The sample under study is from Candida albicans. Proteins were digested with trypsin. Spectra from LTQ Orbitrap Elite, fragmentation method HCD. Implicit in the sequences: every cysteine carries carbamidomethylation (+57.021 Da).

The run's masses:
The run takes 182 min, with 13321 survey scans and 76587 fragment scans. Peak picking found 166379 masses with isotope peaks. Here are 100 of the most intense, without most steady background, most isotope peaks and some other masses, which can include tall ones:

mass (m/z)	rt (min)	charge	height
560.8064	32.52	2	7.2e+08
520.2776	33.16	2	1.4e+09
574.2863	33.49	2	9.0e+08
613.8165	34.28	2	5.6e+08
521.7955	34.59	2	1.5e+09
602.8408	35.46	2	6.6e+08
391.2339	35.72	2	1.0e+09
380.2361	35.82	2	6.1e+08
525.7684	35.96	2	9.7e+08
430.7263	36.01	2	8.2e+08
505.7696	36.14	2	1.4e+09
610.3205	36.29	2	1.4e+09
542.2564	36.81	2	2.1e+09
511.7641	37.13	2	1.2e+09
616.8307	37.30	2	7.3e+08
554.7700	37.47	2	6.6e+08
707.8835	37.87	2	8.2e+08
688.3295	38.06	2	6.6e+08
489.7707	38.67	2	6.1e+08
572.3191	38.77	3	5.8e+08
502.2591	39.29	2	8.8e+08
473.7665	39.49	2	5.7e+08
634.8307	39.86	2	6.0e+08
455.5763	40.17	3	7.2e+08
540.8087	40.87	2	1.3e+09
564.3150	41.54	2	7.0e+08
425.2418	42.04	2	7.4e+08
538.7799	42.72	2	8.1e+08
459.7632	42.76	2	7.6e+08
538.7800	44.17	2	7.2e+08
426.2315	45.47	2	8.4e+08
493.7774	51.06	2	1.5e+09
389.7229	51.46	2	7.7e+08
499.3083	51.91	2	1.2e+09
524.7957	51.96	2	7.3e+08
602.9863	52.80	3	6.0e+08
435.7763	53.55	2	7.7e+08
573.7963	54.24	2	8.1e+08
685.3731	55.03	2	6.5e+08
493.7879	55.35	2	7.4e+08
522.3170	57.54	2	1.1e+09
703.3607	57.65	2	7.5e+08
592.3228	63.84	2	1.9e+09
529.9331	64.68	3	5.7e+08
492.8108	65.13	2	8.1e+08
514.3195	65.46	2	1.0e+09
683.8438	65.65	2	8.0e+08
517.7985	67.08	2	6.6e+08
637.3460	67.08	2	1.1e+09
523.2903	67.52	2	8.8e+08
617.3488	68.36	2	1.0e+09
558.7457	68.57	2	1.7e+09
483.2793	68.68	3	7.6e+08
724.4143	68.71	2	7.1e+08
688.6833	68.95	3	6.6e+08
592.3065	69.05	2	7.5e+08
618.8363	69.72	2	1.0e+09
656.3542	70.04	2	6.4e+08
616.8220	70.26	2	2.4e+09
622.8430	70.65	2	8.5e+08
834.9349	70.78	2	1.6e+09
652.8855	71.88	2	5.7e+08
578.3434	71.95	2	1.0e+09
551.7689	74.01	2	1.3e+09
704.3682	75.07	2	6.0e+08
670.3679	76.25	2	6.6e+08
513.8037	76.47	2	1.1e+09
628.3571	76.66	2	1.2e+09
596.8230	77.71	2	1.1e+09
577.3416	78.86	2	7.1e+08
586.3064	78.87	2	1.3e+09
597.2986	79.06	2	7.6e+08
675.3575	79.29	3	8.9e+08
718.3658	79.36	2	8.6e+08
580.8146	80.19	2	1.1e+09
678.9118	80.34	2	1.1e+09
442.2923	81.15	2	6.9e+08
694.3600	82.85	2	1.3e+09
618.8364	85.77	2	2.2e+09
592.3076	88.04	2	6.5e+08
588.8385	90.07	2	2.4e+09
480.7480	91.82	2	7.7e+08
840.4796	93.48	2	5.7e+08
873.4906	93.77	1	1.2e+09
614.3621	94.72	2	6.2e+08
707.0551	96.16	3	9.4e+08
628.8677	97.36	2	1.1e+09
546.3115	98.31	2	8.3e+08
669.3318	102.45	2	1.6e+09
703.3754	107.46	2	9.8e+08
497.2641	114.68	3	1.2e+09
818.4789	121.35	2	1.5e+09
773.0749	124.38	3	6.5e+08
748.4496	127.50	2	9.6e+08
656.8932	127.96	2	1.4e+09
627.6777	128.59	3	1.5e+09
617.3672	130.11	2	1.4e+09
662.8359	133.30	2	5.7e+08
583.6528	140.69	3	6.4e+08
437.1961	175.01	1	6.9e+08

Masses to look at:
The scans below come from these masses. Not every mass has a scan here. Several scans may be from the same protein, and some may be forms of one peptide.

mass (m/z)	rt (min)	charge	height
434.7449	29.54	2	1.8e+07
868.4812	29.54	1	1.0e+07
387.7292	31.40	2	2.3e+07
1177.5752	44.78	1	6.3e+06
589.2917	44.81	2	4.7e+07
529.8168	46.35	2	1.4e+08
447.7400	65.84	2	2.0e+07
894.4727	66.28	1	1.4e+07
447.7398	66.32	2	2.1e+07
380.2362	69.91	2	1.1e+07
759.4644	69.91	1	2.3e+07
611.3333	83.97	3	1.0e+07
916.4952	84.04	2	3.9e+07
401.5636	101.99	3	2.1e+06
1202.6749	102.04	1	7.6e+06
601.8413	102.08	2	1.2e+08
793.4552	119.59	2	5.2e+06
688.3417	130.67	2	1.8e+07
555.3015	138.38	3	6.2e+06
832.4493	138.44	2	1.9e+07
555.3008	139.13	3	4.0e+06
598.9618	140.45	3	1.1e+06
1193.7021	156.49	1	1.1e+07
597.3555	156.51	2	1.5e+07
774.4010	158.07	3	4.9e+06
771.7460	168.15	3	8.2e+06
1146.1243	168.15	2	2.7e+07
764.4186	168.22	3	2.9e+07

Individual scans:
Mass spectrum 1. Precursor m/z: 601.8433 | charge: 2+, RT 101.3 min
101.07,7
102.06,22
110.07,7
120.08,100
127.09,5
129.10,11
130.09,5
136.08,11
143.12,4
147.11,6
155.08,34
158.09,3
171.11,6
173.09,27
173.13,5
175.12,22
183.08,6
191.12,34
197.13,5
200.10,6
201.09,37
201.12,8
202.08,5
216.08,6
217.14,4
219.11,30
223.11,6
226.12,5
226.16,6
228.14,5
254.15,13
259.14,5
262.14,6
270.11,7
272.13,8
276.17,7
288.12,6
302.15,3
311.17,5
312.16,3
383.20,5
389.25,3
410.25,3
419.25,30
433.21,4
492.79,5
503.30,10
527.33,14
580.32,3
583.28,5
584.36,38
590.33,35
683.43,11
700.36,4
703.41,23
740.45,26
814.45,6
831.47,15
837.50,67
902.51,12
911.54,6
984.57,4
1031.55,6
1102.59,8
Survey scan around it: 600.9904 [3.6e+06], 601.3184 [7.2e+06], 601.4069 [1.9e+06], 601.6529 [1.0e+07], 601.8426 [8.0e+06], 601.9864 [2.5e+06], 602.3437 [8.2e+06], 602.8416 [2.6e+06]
Identified fragments: 120.08 is imm. F | 837.50 is y9 | 584.36 is y6 | 191.12 is a2 | 155.08 is int. PG | 419.25 is y9^2 | 219.11 is b2 | 740.45 is y8 | 175.12 is y1 | 527.33 is y5 | 254.15 is int. PGV | 683.43 is y7 | 226.12 is int. GPA | 492.79 is y10^2 | 311.17 is int. PGVG | 127.09 is int. PG-28 | 984.57 is y10 | 158.09 is y1-17 | 302.15 is int. FPG
Candidate peptides: {"AFFPGVGPALAR": 0.99}

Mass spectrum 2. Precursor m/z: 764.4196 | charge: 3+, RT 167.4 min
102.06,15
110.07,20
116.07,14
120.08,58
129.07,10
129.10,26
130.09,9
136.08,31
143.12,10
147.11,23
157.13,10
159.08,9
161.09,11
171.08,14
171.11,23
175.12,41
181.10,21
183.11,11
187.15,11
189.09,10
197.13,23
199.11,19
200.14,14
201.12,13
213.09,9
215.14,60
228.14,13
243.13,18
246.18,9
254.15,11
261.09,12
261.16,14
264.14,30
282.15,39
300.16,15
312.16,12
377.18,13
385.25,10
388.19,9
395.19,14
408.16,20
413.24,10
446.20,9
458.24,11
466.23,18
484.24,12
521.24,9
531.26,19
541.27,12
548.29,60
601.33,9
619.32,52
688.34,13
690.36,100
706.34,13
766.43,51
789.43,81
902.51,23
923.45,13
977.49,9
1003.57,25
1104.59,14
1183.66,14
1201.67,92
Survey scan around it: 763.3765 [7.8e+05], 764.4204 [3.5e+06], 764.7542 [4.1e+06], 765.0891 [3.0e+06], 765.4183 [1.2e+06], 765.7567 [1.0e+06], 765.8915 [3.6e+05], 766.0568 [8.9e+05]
Identified fragments: 690.36 is y6 | 1201.67 is y11 | 789.43 is y7 | 215.14 is a2 | 548.29 is y4 | 120.08 is imm. F | 619.32 is y5 | 175.12 is y1 | 282.15 is int. PTT-18 | 1003.57 is y9 | 902.51 is y8 | 171.11 is int. VA | 181.10 is int. PT-18 | 531.26 is y4-17 | 199.11 is int. PT | 243.13 is b2 | 300.16 is int. PTT | 102.06 is a1 | 171.08 is int. ST-18 | 1183.66 is y11-18 | 688.34 is b7-18 | 706.34 is b7 | 201.12 is int. IS | 377.18 is int. TAGF | 312.16 is b3-18 | 484.24 is b5-18 | 541.27 is b6-18 | 183.11 is int. IS-18 | 161.09 is int. ST-28 | 385.25 is int. ISAI | 413.24 is int. IPTT | 129.07 is int. AG | 143.12 is int. VA-28 | 189.09 is int. ST | 977.49 is b10 | 601.33 is y11^2 | 159.08 is int. SA
Candidate peptides: {"EISTAGFISAIPTTLVAAPFER": 0.99}

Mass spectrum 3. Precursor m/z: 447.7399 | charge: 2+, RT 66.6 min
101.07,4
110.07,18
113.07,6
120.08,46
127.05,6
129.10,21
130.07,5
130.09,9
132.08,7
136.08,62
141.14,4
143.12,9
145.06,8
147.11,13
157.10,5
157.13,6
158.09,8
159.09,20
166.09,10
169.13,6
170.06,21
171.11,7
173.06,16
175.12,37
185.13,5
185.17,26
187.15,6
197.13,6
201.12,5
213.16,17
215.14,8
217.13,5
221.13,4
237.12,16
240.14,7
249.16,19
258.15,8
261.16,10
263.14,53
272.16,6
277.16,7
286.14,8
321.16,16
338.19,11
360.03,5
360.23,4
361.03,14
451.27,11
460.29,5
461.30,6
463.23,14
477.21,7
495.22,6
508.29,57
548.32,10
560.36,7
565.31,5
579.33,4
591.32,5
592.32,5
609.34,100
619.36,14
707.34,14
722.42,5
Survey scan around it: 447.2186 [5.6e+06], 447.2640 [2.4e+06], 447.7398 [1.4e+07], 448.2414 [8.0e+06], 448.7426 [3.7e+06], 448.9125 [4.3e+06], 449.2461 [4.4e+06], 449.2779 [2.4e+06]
Identified fragments: 609.34 is y5 | 136.08 is imm. Y | 508.29 is y4 | 175.12 is y1 | 321.16 is y2-17 | 173.06 is b2 | 338.19 is y2 | 451.27 is y3 | 286.14 is b3 | 158.09 is y1-17 | 258.15 is a3 | 145.06 is a2 | 722.42 is y6 | 591.32 is y5-18 | 592.32 is y5-17
Candidate peptides: {"DGLTGLYR": 0.99}

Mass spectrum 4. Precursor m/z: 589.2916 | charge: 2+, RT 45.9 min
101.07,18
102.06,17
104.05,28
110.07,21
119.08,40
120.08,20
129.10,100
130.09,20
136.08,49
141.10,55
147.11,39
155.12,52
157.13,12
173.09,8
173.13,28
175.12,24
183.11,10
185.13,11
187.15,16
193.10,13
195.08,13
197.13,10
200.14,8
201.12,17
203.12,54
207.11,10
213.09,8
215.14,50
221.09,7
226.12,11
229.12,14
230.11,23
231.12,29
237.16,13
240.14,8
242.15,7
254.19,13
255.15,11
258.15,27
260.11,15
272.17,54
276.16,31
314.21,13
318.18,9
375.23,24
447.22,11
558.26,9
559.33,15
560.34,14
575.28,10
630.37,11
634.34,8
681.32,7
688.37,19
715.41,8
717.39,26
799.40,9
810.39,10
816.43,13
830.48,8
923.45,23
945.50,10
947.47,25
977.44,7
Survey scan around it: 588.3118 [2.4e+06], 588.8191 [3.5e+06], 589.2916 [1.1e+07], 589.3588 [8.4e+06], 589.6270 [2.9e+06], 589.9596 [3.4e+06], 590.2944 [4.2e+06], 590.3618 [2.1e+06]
Identified fragments: 129.10 is y1-18 | 203.12 is a2 | 147.11 is y1 | 231.12 is b2 | 104.05 is imm. M | 947.47 is y8 | 130.09 is y1-17 | 688.37 is y6 | 101.07 is imm. Q | 102.06 is imm. E | 816.43 is y7 | 447.22 is y4 | 575.28 is y5 | 799.40 is y7-17 | 318.18 is y3 | 558.26 is y5-17
Candidate peptides: {"VMMQIQEGNK": 0.99}

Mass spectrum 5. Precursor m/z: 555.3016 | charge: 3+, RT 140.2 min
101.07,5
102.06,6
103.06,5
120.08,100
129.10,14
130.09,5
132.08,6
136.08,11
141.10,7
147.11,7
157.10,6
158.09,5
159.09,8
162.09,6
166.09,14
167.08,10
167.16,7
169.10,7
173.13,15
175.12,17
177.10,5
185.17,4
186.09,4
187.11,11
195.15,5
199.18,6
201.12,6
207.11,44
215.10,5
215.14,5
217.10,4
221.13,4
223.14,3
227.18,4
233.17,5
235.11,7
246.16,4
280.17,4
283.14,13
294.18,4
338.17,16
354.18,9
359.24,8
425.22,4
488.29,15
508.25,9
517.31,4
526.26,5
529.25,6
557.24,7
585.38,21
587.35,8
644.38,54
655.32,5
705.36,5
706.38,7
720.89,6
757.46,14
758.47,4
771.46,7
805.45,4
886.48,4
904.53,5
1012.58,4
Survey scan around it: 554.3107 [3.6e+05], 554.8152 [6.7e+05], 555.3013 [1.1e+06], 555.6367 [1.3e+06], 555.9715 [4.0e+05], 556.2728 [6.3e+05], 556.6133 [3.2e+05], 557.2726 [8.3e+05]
Identified fragments: 120.08 is imm. F | 644.38 is y6 | 207.11 is a2 | 175.12 is y1 | 488.29 is y4 | 757.46 is y7 | 129.10 is int. GV-28 | 283.14 is int. PAN | 354.18 is int. PANA | 359.24 is y3 | 587.35 is y5 | 141.10 is int. PA-28 | 169.10 is int. PA | 235.11 is b2 | 102.06 is imm. E | 157.10 is int. GV | 526.26 is int. PANAAT | 904.53 is y8 | 158.09 is y1-17 | 294.18 is y5^2 | 425.22 is int. PANAA | 186.09 is int. AN | 217.10 is b2-18 | 246.16 is y2
Candidate peptides: {"SFPANAATFLGVELAR": 0.99}

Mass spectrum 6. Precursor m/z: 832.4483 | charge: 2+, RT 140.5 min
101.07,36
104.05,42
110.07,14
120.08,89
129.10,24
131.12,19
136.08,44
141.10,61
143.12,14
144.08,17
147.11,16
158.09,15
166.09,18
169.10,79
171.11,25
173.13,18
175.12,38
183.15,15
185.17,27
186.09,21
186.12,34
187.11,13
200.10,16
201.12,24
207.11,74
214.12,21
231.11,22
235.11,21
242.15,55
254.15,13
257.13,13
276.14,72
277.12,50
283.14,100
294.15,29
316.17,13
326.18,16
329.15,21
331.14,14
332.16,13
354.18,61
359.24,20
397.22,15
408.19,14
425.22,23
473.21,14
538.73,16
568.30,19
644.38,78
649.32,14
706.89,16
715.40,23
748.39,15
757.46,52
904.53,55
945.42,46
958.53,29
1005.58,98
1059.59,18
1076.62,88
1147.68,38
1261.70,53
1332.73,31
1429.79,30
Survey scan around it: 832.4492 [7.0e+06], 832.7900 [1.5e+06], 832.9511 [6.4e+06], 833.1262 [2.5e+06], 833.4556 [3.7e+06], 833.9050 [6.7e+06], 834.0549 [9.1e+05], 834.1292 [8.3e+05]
The same neutral mass as scan 5, at another charge and at about the same time. Shared peaks include that scan's b2, y1, y3, y6, y7 and y8.
Identified fragments: 283.14 is int. PAN | 1005.58 is y9 | 120.08 is imm. F | 1076.62 is y10 | 644.38 is y6 | 207.11 is a2 | 354.18 is int. PANA | 904.53 is y8 | 1261.70 is y12 | 757.46 is y7 | 175.12 is y1 | 1332.73 is y13 | 1429.79 is y14 | 715.40 is y14^2 | 425.22 is int. PANAA | 235.11 is b2 | 359.24 is y3 | 1059.59 is y10-17 | 706.89 is y14-17^2 | 158.09 is y1-17 | 257.13 is int. ANA | 316.17 is int. FPA | 332.16 is b3
Candidate peptides: {"SFPANAATFLGVELAR": 0.99}

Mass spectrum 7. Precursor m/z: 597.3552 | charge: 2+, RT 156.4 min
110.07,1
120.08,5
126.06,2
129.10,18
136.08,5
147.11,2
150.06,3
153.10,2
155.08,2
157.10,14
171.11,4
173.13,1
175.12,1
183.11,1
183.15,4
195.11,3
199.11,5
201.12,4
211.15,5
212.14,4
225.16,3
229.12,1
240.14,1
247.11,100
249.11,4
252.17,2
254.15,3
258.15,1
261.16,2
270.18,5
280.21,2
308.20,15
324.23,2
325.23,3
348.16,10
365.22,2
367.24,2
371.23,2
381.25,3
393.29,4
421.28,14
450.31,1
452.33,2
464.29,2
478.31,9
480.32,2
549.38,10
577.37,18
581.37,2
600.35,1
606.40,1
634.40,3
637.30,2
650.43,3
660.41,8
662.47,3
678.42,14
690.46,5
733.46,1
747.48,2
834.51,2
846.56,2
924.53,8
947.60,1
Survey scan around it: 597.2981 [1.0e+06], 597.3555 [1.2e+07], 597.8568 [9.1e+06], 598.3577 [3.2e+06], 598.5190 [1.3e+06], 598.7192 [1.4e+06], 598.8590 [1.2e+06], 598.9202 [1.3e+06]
Identified fragments: 247.11 is y2 | 577.37 is b6 | 129.10 is a2 | 308.20 is int. LPP | 157.10 is b2 | 421.28 is int. LPPL | 549.38 is a6 | 348.16 is y3 | 478.31 is int. PPLLG | 924.53 is y9 | 211.15 is int. LP | 690.46 is b7 | 270.18 is b3 | 199.11 is int. TP | 183.15 is int. LP-28 | 171.11 is int. LG | 201.12 is int. VT | 150.06 is y1 | 381.25 is int. PLLG | 195.11 is int. PP | 480.32 is int. PLLGV | 324.23 is int. PLL | 747.48 is b8 | 371.23 is int. LGVT | 252.17 is b3-18 | 464.29 is b5 | 367.24 is b4 | 846.56 is b9 | 581.37 is int. PLLGVT | 258.15 is int. GVT | 947.60 is b10 | 183.11 is int. VT-18 | 173.13 is int. VT-28 | 240.14 is int. GVT-18
Candidate peptides: {"GVLPPLLGVTPM": 0.99}

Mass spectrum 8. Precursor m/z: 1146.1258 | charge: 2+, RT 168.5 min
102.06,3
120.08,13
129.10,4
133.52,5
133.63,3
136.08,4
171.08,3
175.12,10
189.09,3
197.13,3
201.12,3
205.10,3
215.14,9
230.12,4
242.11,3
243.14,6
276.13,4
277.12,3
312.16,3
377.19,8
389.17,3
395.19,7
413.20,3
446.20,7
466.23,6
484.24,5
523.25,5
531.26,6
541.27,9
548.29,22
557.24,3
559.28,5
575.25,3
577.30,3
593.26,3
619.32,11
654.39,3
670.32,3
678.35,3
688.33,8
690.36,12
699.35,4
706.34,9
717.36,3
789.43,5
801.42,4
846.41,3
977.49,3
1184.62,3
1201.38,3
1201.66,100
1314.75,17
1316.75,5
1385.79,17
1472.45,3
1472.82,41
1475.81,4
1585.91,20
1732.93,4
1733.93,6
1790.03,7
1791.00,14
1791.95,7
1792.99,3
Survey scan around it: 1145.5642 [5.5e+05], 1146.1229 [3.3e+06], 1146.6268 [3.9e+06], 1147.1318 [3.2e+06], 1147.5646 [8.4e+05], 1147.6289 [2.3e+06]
The same neutral mass as scan 2, in a different charge state. Shared peaks include that scan's b7, b10, y1, y4, y5, y6, y7 and y11.
Identified fragments: 1201.66 is y11 | 1472.82 is y14 | 548.29 is y4 | 1585.91 is y15 | 1314.75 is y12 | 1385.79 is y13 | 120.08 is imm. F | 690.36 is y6 | 619.32 is y5 | 175.12 is y1 | 541.27 is b6-18 | 706.34 is b7 | 215.14 is a2 | 377.19 is int. TAGF | 688.33 is b7-18 | 1790.03 is y17 | 531.26 is y4-17 | 243.14 is b2 | 559.28 is b6 | 484.24 is b5-18 | 789.43 is y7 | 801.42 is b8-18 | 230.12 is int. TAG | 276.13 is int. AGF | 189.09 is int. ST | 678.35 is a7 | 312.16 is b3-18 | 413.20 is b4-18 | 171.08 is int. ST-18 | 1184.62 is y11-17 | 277.12 is int. FE | 977.49 is b10 | 205.10 is int. GF | 201.12 is int. IS | 102.06 is a1
Candidate peptides: {"EISTAGFISAIPTTLVAAPFER": 0.99}

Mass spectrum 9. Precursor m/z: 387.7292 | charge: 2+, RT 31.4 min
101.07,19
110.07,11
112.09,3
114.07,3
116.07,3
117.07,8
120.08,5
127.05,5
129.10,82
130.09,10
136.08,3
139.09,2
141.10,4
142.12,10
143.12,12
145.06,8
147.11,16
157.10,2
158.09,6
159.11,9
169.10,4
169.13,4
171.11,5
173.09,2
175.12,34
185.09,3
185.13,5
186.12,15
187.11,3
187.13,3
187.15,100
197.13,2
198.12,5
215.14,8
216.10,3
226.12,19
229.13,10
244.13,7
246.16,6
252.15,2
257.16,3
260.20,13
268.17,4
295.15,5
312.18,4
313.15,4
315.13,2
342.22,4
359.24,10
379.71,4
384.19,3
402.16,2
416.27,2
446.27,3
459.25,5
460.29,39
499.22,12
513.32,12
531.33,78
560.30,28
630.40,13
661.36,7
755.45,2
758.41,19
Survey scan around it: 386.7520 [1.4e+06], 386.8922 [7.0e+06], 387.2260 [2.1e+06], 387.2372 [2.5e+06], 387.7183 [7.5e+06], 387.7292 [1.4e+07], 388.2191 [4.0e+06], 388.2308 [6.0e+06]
Identified fragments: 531.33 is y5 | 460.29 is y4 | 175.12 is y1 | 226.12 is b3-18 | 630.40 is y6 | 513.32 is y5-18 | 229.13 is y2-17 | 359.24 is y3 | 145.06 is b2 | 117.07 is a2 | 244.13 is b3 | 158.09 is y1-17 | 246.16 is y2 | 127.05 is b2-18 | 342.22 is y3-17 | 112.09 is imm. R-17 | 257.16 is y5-18^2
Candidate peptides: {"GSVATLAR": 0.99}

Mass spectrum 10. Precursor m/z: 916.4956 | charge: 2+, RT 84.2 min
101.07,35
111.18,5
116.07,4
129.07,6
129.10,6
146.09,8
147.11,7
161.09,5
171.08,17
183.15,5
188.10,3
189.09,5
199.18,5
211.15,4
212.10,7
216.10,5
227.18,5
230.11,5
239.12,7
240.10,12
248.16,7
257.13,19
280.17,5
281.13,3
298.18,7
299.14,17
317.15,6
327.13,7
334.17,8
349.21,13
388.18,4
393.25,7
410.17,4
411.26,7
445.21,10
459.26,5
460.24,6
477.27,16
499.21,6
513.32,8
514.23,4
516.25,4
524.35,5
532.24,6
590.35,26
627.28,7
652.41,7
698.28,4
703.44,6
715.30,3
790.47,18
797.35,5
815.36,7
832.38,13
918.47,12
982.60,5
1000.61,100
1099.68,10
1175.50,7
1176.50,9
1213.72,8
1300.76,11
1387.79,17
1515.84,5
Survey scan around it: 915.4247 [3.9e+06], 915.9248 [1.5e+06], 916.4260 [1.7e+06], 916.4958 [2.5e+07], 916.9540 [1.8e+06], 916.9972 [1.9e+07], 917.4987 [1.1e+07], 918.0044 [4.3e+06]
Identified fragments: 1000.61 is y9 | 101.07 is imm. Q | 590.35 is y5 | 257.13 is int. QQ | 790.47 is y7 | 171.08 is b2-18 | 299.14 is b3-18 | 1387.79 is y13 | 477.27 is y4 | 349.21 is y3 | 832.38 is b8 | 1300.76 is y12 | 1099.68 is y10 | 445.21 is b4 | 1213.72 is y11 | 212.10 is int. TQ-18 | 815.36 is b8-17 | 147.11 is y1 | 411.26 is int. PISI | 652.41 is int. PISILQ | 298.18 is int. PIS | 248.16 is y2 | 129.10 is y1-18 | 317.15 is b3 | 703.44 is y6 | 532.24 is b5 | 460.24 is y4-17 | 230.11 is int. TQ | 183.15 is int. PI-28 | 524.35 is int. PISIL | 216.10 is int. QS | 982.60 is y9-18 | 1515.84 is y14 | 189.09 is b2 | 459.26 is y4-18 | 199.18 is int. IL-28 | 161.09 is a2 | 227.18 is int. IL | 280.17 is int. PIS-18 | 388.18 is int. SSNV | 514.23 is b5-18 | 211.15 is int. PI | 188.10 is int. QS-28 | 715.30 is b7-18
Candidate peptides: {"STQQSSNVPISILQTTK": 0.99}

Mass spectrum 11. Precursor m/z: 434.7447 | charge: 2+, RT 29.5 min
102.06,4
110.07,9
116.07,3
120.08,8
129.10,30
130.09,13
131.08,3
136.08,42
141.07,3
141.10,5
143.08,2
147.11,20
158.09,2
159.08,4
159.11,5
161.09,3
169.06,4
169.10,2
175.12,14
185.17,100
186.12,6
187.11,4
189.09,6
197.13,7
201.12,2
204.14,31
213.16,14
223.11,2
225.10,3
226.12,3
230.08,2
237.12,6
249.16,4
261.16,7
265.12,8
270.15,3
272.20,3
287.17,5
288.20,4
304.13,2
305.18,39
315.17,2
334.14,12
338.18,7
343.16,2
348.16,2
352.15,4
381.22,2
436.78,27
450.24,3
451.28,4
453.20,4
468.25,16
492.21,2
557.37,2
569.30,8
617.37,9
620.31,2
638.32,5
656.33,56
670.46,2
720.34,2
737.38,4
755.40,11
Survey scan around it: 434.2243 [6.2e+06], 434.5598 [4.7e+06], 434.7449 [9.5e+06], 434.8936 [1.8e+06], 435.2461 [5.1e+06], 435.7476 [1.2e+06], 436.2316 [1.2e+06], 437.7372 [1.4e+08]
Identified fragments: 185.17 is a2 | 656.33 is y6 | 136.08 is imm. Y | 305.18 is y3 | 204.14 is y2 | 129.10 is y1-18 | 147.11 is y1 | 468.25 is y4 | 213.16 is b2 | 130.09 is y1-17 | 334.14 is int. STY-18 | 755.40 is y7 | 569.30 is y5 | 265.12 is int. TY | 237.12 is int. TY-28 | 186.12 is y2-18 | 189.09 is int. ST | 638.32 is y6-18 | 287.17 is y3-18 | 737.38 is y7-18 | 352.15 is int. STY | 453.20 is int. STYT | 187.11 is y2-17 | 159.08 is int. TG | 272.20 is a3 | 131.08 is int. TG-28 | 141.07 is int. TG-18 | 450.24 is y4-18 | 161.09 is int. ST-28
Candidate peptides: {"LVSTYTGK": 0.99}

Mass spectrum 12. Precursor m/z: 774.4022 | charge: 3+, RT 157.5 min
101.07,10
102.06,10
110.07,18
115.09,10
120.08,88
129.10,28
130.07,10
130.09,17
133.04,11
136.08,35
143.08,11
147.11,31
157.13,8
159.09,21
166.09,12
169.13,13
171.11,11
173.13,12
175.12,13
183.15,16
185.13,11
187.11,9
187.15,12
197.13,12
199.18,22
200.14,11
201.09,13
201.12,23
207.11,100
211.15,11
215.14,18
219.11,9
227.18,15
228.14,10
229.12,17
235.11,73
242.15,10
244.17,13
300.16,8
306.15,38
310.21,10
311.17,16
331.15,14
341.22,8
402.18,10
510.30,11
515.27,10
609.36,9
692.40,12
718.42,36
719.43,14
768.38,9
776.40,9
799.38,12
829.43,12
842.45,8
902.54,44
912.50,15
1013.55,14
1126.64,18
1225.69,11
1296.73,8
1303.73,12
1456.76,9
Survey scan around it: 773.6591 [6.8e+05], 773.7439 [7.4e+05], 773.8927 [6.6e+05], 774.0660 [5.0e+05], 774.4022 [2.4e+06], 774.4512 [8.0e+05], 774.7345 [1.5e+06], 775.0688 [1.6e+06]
Identified fragments: 207.11 is a2 | 120.08 is imm. F | 235.11 is b2 | 306.15 is b3 | 718.42 is y6 | 147.11 is y1 | 129.10 is y1-18 | 201.12 is int. DL-28 | 1126.64 is y10 | 110.07 is imm. H | 215.14 is int. LT | 130.09 is y1-17 | 229.12 is int. DL | 912.50 is y8 | 331.15 is int. GIC | 1013.55 is y9 | 197.13 is int. LT-18 | 187.15 is int. LT-28 | 133.04 is imm. C(cam) | 143.08 is int. AA | 171.11 is int. GI | 228.14 is int. GGI | 115.09 is int. AA-28 | 402.18 is int. GICA | 1456.76 is y13 | 219.11 is int. FA | 1296.73 is y12 | 842.45 is y16^2
Candidate peptides: {"SFAAGGFGGICAVLTGHPFDLVK": 0.99}

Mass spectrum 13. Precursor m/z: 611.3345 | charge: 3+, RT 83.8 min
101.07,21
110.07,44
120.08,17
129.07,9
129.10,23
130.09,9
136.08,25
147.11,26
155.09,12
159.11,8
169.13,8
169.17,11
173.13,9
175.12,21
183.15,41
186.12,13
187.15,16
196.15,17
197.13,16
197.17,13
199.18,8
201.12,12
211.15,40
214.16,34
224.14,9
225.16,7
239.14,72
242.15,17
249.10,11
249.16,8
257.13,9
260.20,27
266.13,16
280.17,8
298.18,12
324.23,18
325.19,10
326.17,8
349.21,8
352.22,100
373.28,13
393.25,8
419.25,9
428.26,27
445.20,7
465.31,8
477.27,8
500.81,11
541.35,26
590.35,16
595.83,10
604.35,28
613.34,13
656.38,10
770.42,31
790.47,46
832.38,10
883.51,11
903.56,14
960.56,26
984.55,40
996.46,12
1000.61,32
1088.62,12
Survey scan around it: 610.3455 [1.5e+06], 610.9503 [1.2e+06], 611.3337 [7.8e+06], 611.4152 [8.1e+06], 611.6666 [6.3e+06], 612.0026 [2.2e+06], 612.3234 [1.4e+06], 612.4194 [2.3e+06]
The same neutral mass as scan 10, in a different charge state and at about the same time. Shared peaks include scan 10's b4, b8, y1, y3, y4, y5, y7 and y9.
Identified fragments: 352.22 is y6^2 | 239.14 is y4^2 | 790.47 is y7 | 1000.61 is y9 | 147.11 is y1 | 129.10 is y1-18 | 101.07 is imm. Q | 590.35 is y5 | 903.56 is y8 | 298.18 is int. PIS | 500.81 is y9^2 | 832.38 is b8 | 130.09 is y1-17 | 477.27 is y4 | 349.21 is y3 | 280.17 is int. PIS-18 | 445.20 is b4
Candidate peptides: {"STQQSSNVPISILQTTK": 0.99}

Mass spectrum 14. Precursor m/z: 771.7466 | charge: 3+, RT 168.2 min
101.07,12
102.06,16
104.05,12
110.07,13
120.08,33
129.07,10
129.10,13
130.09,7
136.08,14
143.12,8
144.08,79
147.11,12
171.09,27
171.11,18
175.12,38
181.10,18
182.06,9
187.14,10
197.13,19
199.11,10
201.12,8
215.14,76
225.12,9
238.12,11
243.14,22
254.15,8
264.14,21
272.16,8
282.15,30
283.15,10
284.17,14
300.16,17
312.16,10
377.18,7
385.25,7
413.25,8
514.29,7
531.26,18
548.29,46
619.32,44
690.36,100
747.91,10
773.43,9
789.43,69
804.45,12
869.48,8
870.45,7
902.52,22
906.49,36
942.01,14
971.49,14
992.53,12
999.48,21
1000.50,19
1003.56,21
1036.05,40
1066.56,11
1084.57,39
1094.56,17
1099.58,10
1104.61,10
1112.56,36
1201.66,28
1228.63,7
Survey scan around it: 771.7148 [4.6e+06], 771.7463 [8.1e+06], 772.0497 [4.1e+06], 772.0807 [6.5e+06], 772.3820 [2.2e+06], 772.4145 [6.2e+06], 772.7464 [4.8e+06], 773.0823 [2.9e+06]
Identified fragments: no assignments
Candidate peptides: none found

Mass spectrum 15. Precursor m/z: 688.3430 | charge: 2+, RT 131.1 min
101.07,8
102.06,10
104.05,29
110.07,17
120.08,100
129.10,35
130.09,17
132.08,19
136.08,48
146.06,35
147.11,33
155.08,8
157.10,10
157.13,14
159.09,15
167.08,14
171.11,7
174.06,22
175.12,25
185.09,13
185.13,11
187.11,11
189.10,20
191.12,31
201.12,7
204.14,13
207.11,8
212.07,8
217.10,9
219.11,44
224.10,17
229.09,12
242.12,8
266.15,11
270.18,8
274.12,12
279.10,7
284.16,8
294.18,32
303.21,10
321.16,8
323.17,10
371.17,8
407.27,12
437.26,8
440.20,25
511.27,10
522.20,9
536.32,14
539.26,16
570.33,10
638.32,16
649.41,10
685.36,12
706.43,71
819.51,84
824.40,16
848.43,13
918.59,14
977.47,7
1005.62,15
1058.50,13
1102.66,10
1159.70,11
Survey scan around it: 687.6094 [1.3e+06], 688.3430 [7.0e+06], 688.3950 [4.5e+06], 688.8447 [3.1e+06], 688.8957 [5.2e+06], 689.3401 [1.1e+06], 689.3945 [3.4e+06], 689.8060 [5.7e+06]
Identified fragments: 120.08 is imm. F | 136.08 is imm. Y | 219.11 is b2 | 129.10 is y1-18 | 147.11 is y1 | 191.12 is a2 | 130.09 is y1-17 | 824.40 is y7 | 638.32 is y6 | 159.09 is imm. W | 204.14 is y2 | 1058.50 is y9 | 187.11 is y2-17 | 303.21 is y3 | 522.20 is int. WGYD
Candidate peptides: {"FAVSFWGYDVGK": 0.99}

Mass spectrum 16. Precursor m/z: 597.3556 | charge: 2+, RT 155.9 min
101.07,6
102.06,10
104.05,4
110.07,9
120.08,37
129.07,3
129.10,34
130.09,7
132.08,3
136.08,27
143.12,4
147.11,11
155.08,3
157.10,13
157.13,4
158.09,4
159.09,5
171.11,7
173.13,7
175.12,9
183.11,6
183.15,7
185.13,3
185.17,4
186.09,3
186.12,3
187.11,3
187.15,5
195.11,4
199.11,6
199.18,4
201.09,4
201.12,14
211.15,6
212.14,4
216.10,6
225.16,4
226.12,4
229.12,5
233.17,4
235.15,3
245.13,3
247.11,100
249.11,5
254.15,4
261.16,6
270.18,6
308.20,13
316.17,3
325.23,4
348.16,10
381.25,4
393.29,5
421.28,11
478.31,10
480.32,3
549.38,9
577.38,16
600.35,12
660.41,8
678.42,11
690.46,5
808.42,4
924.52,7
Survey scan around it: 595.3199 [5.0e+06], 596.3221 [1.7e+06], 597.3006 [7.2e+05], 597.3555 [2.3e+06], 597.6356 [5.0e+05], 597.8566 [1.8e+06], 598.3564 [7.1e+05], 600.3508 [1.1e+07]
Same precursor as scan 7. Shared peaks include scan 7's b2, b3, b6, b7, y2, y3 and y9.
Identified fragments: 247.11 is y2 | 129.10 is a2 | 577.38 is b6 | 308.20 is int. LPP | 157.10 is b2 | 421.28 is int. LPPL | 348.16 is y3 | 478.31 is int. PPLLG | 549.38 is a6 | 924.52 is y9 | 270.18 is b3 | 690.46 is b7 | 381.25 is int. PLLG | 104.05 is imm. M
Candidate peptides: {"GVLPPLLGVTPM": 0.99}

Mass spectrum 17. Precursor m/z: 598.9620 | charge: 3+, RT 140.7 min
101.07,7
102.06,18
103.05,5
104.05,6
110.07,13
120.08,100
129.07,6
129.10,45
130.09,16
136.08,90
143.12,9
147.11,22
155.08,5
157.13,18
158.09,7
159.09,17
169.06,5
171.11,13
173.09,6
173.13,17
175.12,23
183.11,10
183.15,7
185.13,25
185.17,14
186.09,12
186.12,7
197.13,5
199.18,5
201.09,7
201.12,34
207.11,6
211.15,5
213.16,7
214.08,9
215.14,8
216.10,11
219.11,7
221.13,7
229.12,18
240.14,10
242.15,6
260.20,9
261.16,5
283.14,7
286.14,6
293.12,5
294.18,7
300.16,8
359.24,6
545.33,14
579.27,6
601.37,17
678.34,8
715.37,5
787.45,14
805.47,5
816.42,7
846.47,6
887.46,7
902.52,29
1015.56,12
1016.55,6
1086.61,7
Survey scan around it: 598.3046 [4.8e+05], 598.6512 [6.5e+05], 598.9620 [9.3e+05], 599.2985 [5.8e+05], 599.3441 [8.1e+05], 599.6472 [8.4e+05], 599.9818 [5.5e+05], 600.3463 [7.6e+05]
Identified fragments: 120.08 is imm. F | 136.08 is imm. Y | 129.10 is y1-18 | 147.11 is y1 | 102.06 is imm. E | 130.09 is y1-17 | 216.10 is int. GSA | 260.20 is y2 | 887.46 is y7 | 816.42 is y6 | 715.37 is y5
Candidate peptides: {"DGPGSALYFATYEYLK": 0.90}

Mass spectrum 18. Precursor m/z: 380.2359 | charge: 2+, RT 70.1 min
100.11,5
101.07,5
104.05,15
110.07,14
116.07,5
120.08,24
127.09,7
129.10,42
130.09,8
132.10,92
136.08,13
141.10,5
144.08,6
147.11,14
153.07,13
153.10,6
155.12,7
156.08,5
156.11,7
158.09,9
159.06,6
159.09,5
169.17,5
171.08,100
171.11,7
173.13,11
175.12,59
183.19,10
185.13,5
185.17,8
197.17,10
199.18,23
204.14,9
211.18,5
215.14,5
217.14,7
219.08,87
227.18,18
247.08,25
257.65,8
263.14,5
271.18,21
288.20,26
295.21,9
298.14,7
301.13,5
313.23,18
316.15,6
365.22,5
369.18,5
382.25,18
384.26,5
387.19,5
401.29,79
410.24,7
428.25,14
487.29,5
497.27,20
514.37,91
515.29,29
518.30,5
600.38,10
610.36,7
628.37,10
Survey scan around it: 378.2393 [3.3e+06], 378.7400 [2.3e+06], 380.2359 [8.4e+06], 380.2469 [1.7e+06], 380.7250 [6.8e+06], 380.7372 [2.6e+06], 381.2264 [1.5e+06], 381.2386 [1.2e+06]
Identified fragments: 132.10 is y1 | 515.29 is b5 | 497.27 is b5-18 | 313.23 is b3 | 227.18 is y2-18 | 428.25 is b4 | 600.38 is a6 | 628.37 is b6 | 295.21 is b3-18 | 610.36 is b6-18 | 410.24 is b4-18 | 487.29 is a5
Candidate peptides: {"KALDSII": 0.99}

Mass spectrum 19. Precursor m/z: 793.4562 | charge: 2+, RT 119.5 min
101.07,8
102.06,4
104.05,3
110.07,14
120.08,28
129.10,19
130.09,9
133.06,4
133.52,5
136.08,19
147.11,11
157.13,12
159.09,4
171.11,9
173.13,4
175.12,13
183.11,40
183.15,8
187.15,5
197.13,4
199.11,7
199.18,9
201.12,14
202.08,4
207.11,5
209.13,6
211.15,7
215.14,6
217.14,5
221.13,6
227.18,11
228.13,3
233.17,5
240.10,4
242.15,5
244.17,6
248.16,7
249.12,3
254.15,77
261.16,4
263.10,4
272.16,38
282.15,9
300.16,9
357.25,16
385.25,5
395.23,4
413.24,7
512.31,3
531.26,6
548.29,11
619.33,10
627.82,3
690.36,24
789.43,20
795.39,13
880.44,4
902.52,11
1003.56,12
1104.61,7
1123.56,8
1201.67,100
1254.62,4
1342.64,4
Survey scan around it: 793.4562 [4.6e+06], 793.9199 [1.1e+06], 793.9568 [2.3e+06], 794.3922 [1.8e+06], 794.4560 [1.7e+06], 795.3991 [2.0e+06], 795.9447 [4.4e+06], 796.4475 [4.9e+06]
Against scan 2, the neutral mass is about 705.34 Da lighter. Shared peaks include scan 2's y1, y4, y5, y6, y7, y8, y9 and y11.
Identified fragments: 1201.67 is y11 | 254.15 is b3-18 | 183.11 is b2-18 | 272.16 is b3 | 120.08 is imm. F | 690.36 is y6 | 789.43 is y7 | 357.25 is a4 | 201.12 is b2 | 175.12 is y1 | 1003.56 is y9 | 548.29 is y4 | 902.52 is y8 | 619.33 is y5 | 171.11 is int. VA | 282.15 is int. PTT-18 | 300.16 is int. PTT | 183.15 is int. IP-28 | 413.24 is int. IPTT | 211.15 is int. IP | 199.11 is int. PT | 1104.61 is y10 | 244.17 is a3 | 215.14 is int. TL | 531.26 is y4-17 | 385.25 is b4 | 187.15 is int. TL-28 | 242.15 is int. VAA | 173.13 is a2 | 197.13 is int. TL-18 | 102.06 is imm. E
Candidate peptides: {"ISAIPTTLVAAPFER": 0.99}

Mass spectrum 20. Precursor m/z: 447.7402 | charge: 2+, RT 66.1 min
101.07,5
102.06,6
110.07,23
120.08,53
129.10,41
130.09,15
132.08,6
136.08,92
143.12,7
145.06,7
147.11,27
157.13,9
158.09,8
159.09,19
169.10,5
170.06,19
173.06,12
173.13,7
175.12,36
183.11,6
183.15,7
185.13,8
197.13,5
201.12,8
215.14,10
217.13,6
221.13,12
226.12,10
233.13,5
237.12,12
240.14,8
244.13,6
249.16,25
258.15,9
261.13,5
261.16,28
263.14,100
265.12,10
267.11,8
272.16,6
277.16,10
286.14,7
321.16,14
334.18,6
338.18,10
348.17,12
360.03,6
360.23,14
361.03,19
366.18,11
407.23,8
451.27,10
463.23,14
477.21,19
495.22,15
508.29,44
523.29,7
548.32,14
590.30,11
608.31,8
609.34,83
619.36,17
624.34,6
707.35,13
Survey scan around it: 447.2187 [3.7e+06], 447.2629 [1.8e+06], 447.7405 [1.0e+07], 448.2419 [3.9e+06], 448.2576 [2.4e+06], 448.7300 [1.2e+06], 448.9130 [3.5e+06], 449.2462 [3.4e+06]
Same precursor as scan 3. Recurring here: that scan's b2, b3, y1, y2, y3, y4 and y5.
Identified fragments: 136.08 is imm. Y | 609.34 is y5 | 508.29 is y4 | 175.12 is y1 | 321.16 is y2-17 | 173.06 is b2 | 338.18 is y2 | 451.27 is y3 | 258.15 is a3 | 158.09 is y1-17 | 286.14 is b3 | 145.06 is a2 | 272.16 is int. GLT | 334.18 is int. GLY
Candidate peptides: {"DGLTGLYR": 0.99}

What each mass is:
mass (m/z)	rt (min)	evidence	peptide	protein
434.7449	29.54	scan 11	LVSTYTGK	CRC1
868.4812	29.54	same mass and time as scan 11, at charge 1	LVSTYTGK	CRC1
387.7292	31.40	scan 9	GSVATLAR	CRC1
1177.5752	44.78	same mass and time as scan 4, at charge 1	VMMQIQEGNK	CRC1
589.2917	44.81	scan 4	VMMQIQEGNK	CRC1
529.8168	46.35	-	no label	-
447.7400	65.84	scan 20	DGLTGLYR	CRC1
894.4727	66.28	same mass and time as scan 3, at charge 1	DGLTGLYR	CRC1
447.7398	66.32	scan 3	DGLTGLYR	CRC1
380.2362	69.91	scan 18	KALDSII	CRC1
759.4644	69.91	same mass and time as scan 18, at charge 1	KALDSII	CRC1
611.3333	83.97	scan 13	STQQSSNVPISILQTTK	CRC1
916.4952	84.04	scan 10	STQQSSNVPISILQTTK	CRC1
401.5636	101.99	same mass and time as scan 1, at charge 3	AFFPGVGPALAR	CRC1
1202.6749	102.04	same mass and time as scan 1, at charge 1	AFFPGVGPALAR	CRC1
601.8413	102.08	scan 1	AFFPGVGPALAR	CRC1
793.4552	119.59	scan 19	ISAIPTTLVAAPFER	CRC1
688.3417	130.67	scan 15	FAVSFWGYDVGK	CRC1
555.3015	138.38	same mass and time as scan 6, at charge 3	SFPANAATFLGVELAR	CRC1
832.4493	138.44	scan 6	SFPANAATFLGVELAR	CRC1
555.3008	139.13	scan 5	SFPANAATFLGVELAR	CRC1
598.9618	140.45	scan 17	DGPGSALYFATYEYLK	CRC1
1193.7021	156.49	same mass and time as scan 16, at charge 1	GVLPPLLGVTPM	CRC1
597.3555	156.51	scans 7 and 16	GVLPPLLGVTPM	CRC1
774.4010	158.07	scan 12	SFAAGGFGGICAVLTGHPFDLVK	CRC1
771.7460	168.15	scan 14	no label	-
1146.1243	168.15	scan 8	EISTAGFISAIPTTLVAAPFER	CRC1
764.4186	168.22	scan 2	EISTAGFISAIPTTLVAAPFER	CRC1

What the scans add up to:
- Scans 1, 2, 3, 4, 5, 6, 7, 8, 9, 10, 11, 12, 13, 15, 16, 17, 18, 19 and 20: 14 peptides of Mitochondrial thiamine pyrophosphate carrier 1 (CRC1, Q5A967). These scans cover residues 14-36, 58-89, 91-98, 107-128, 131-140, 163-186, 224-240 and 250-284 of its 284 residues.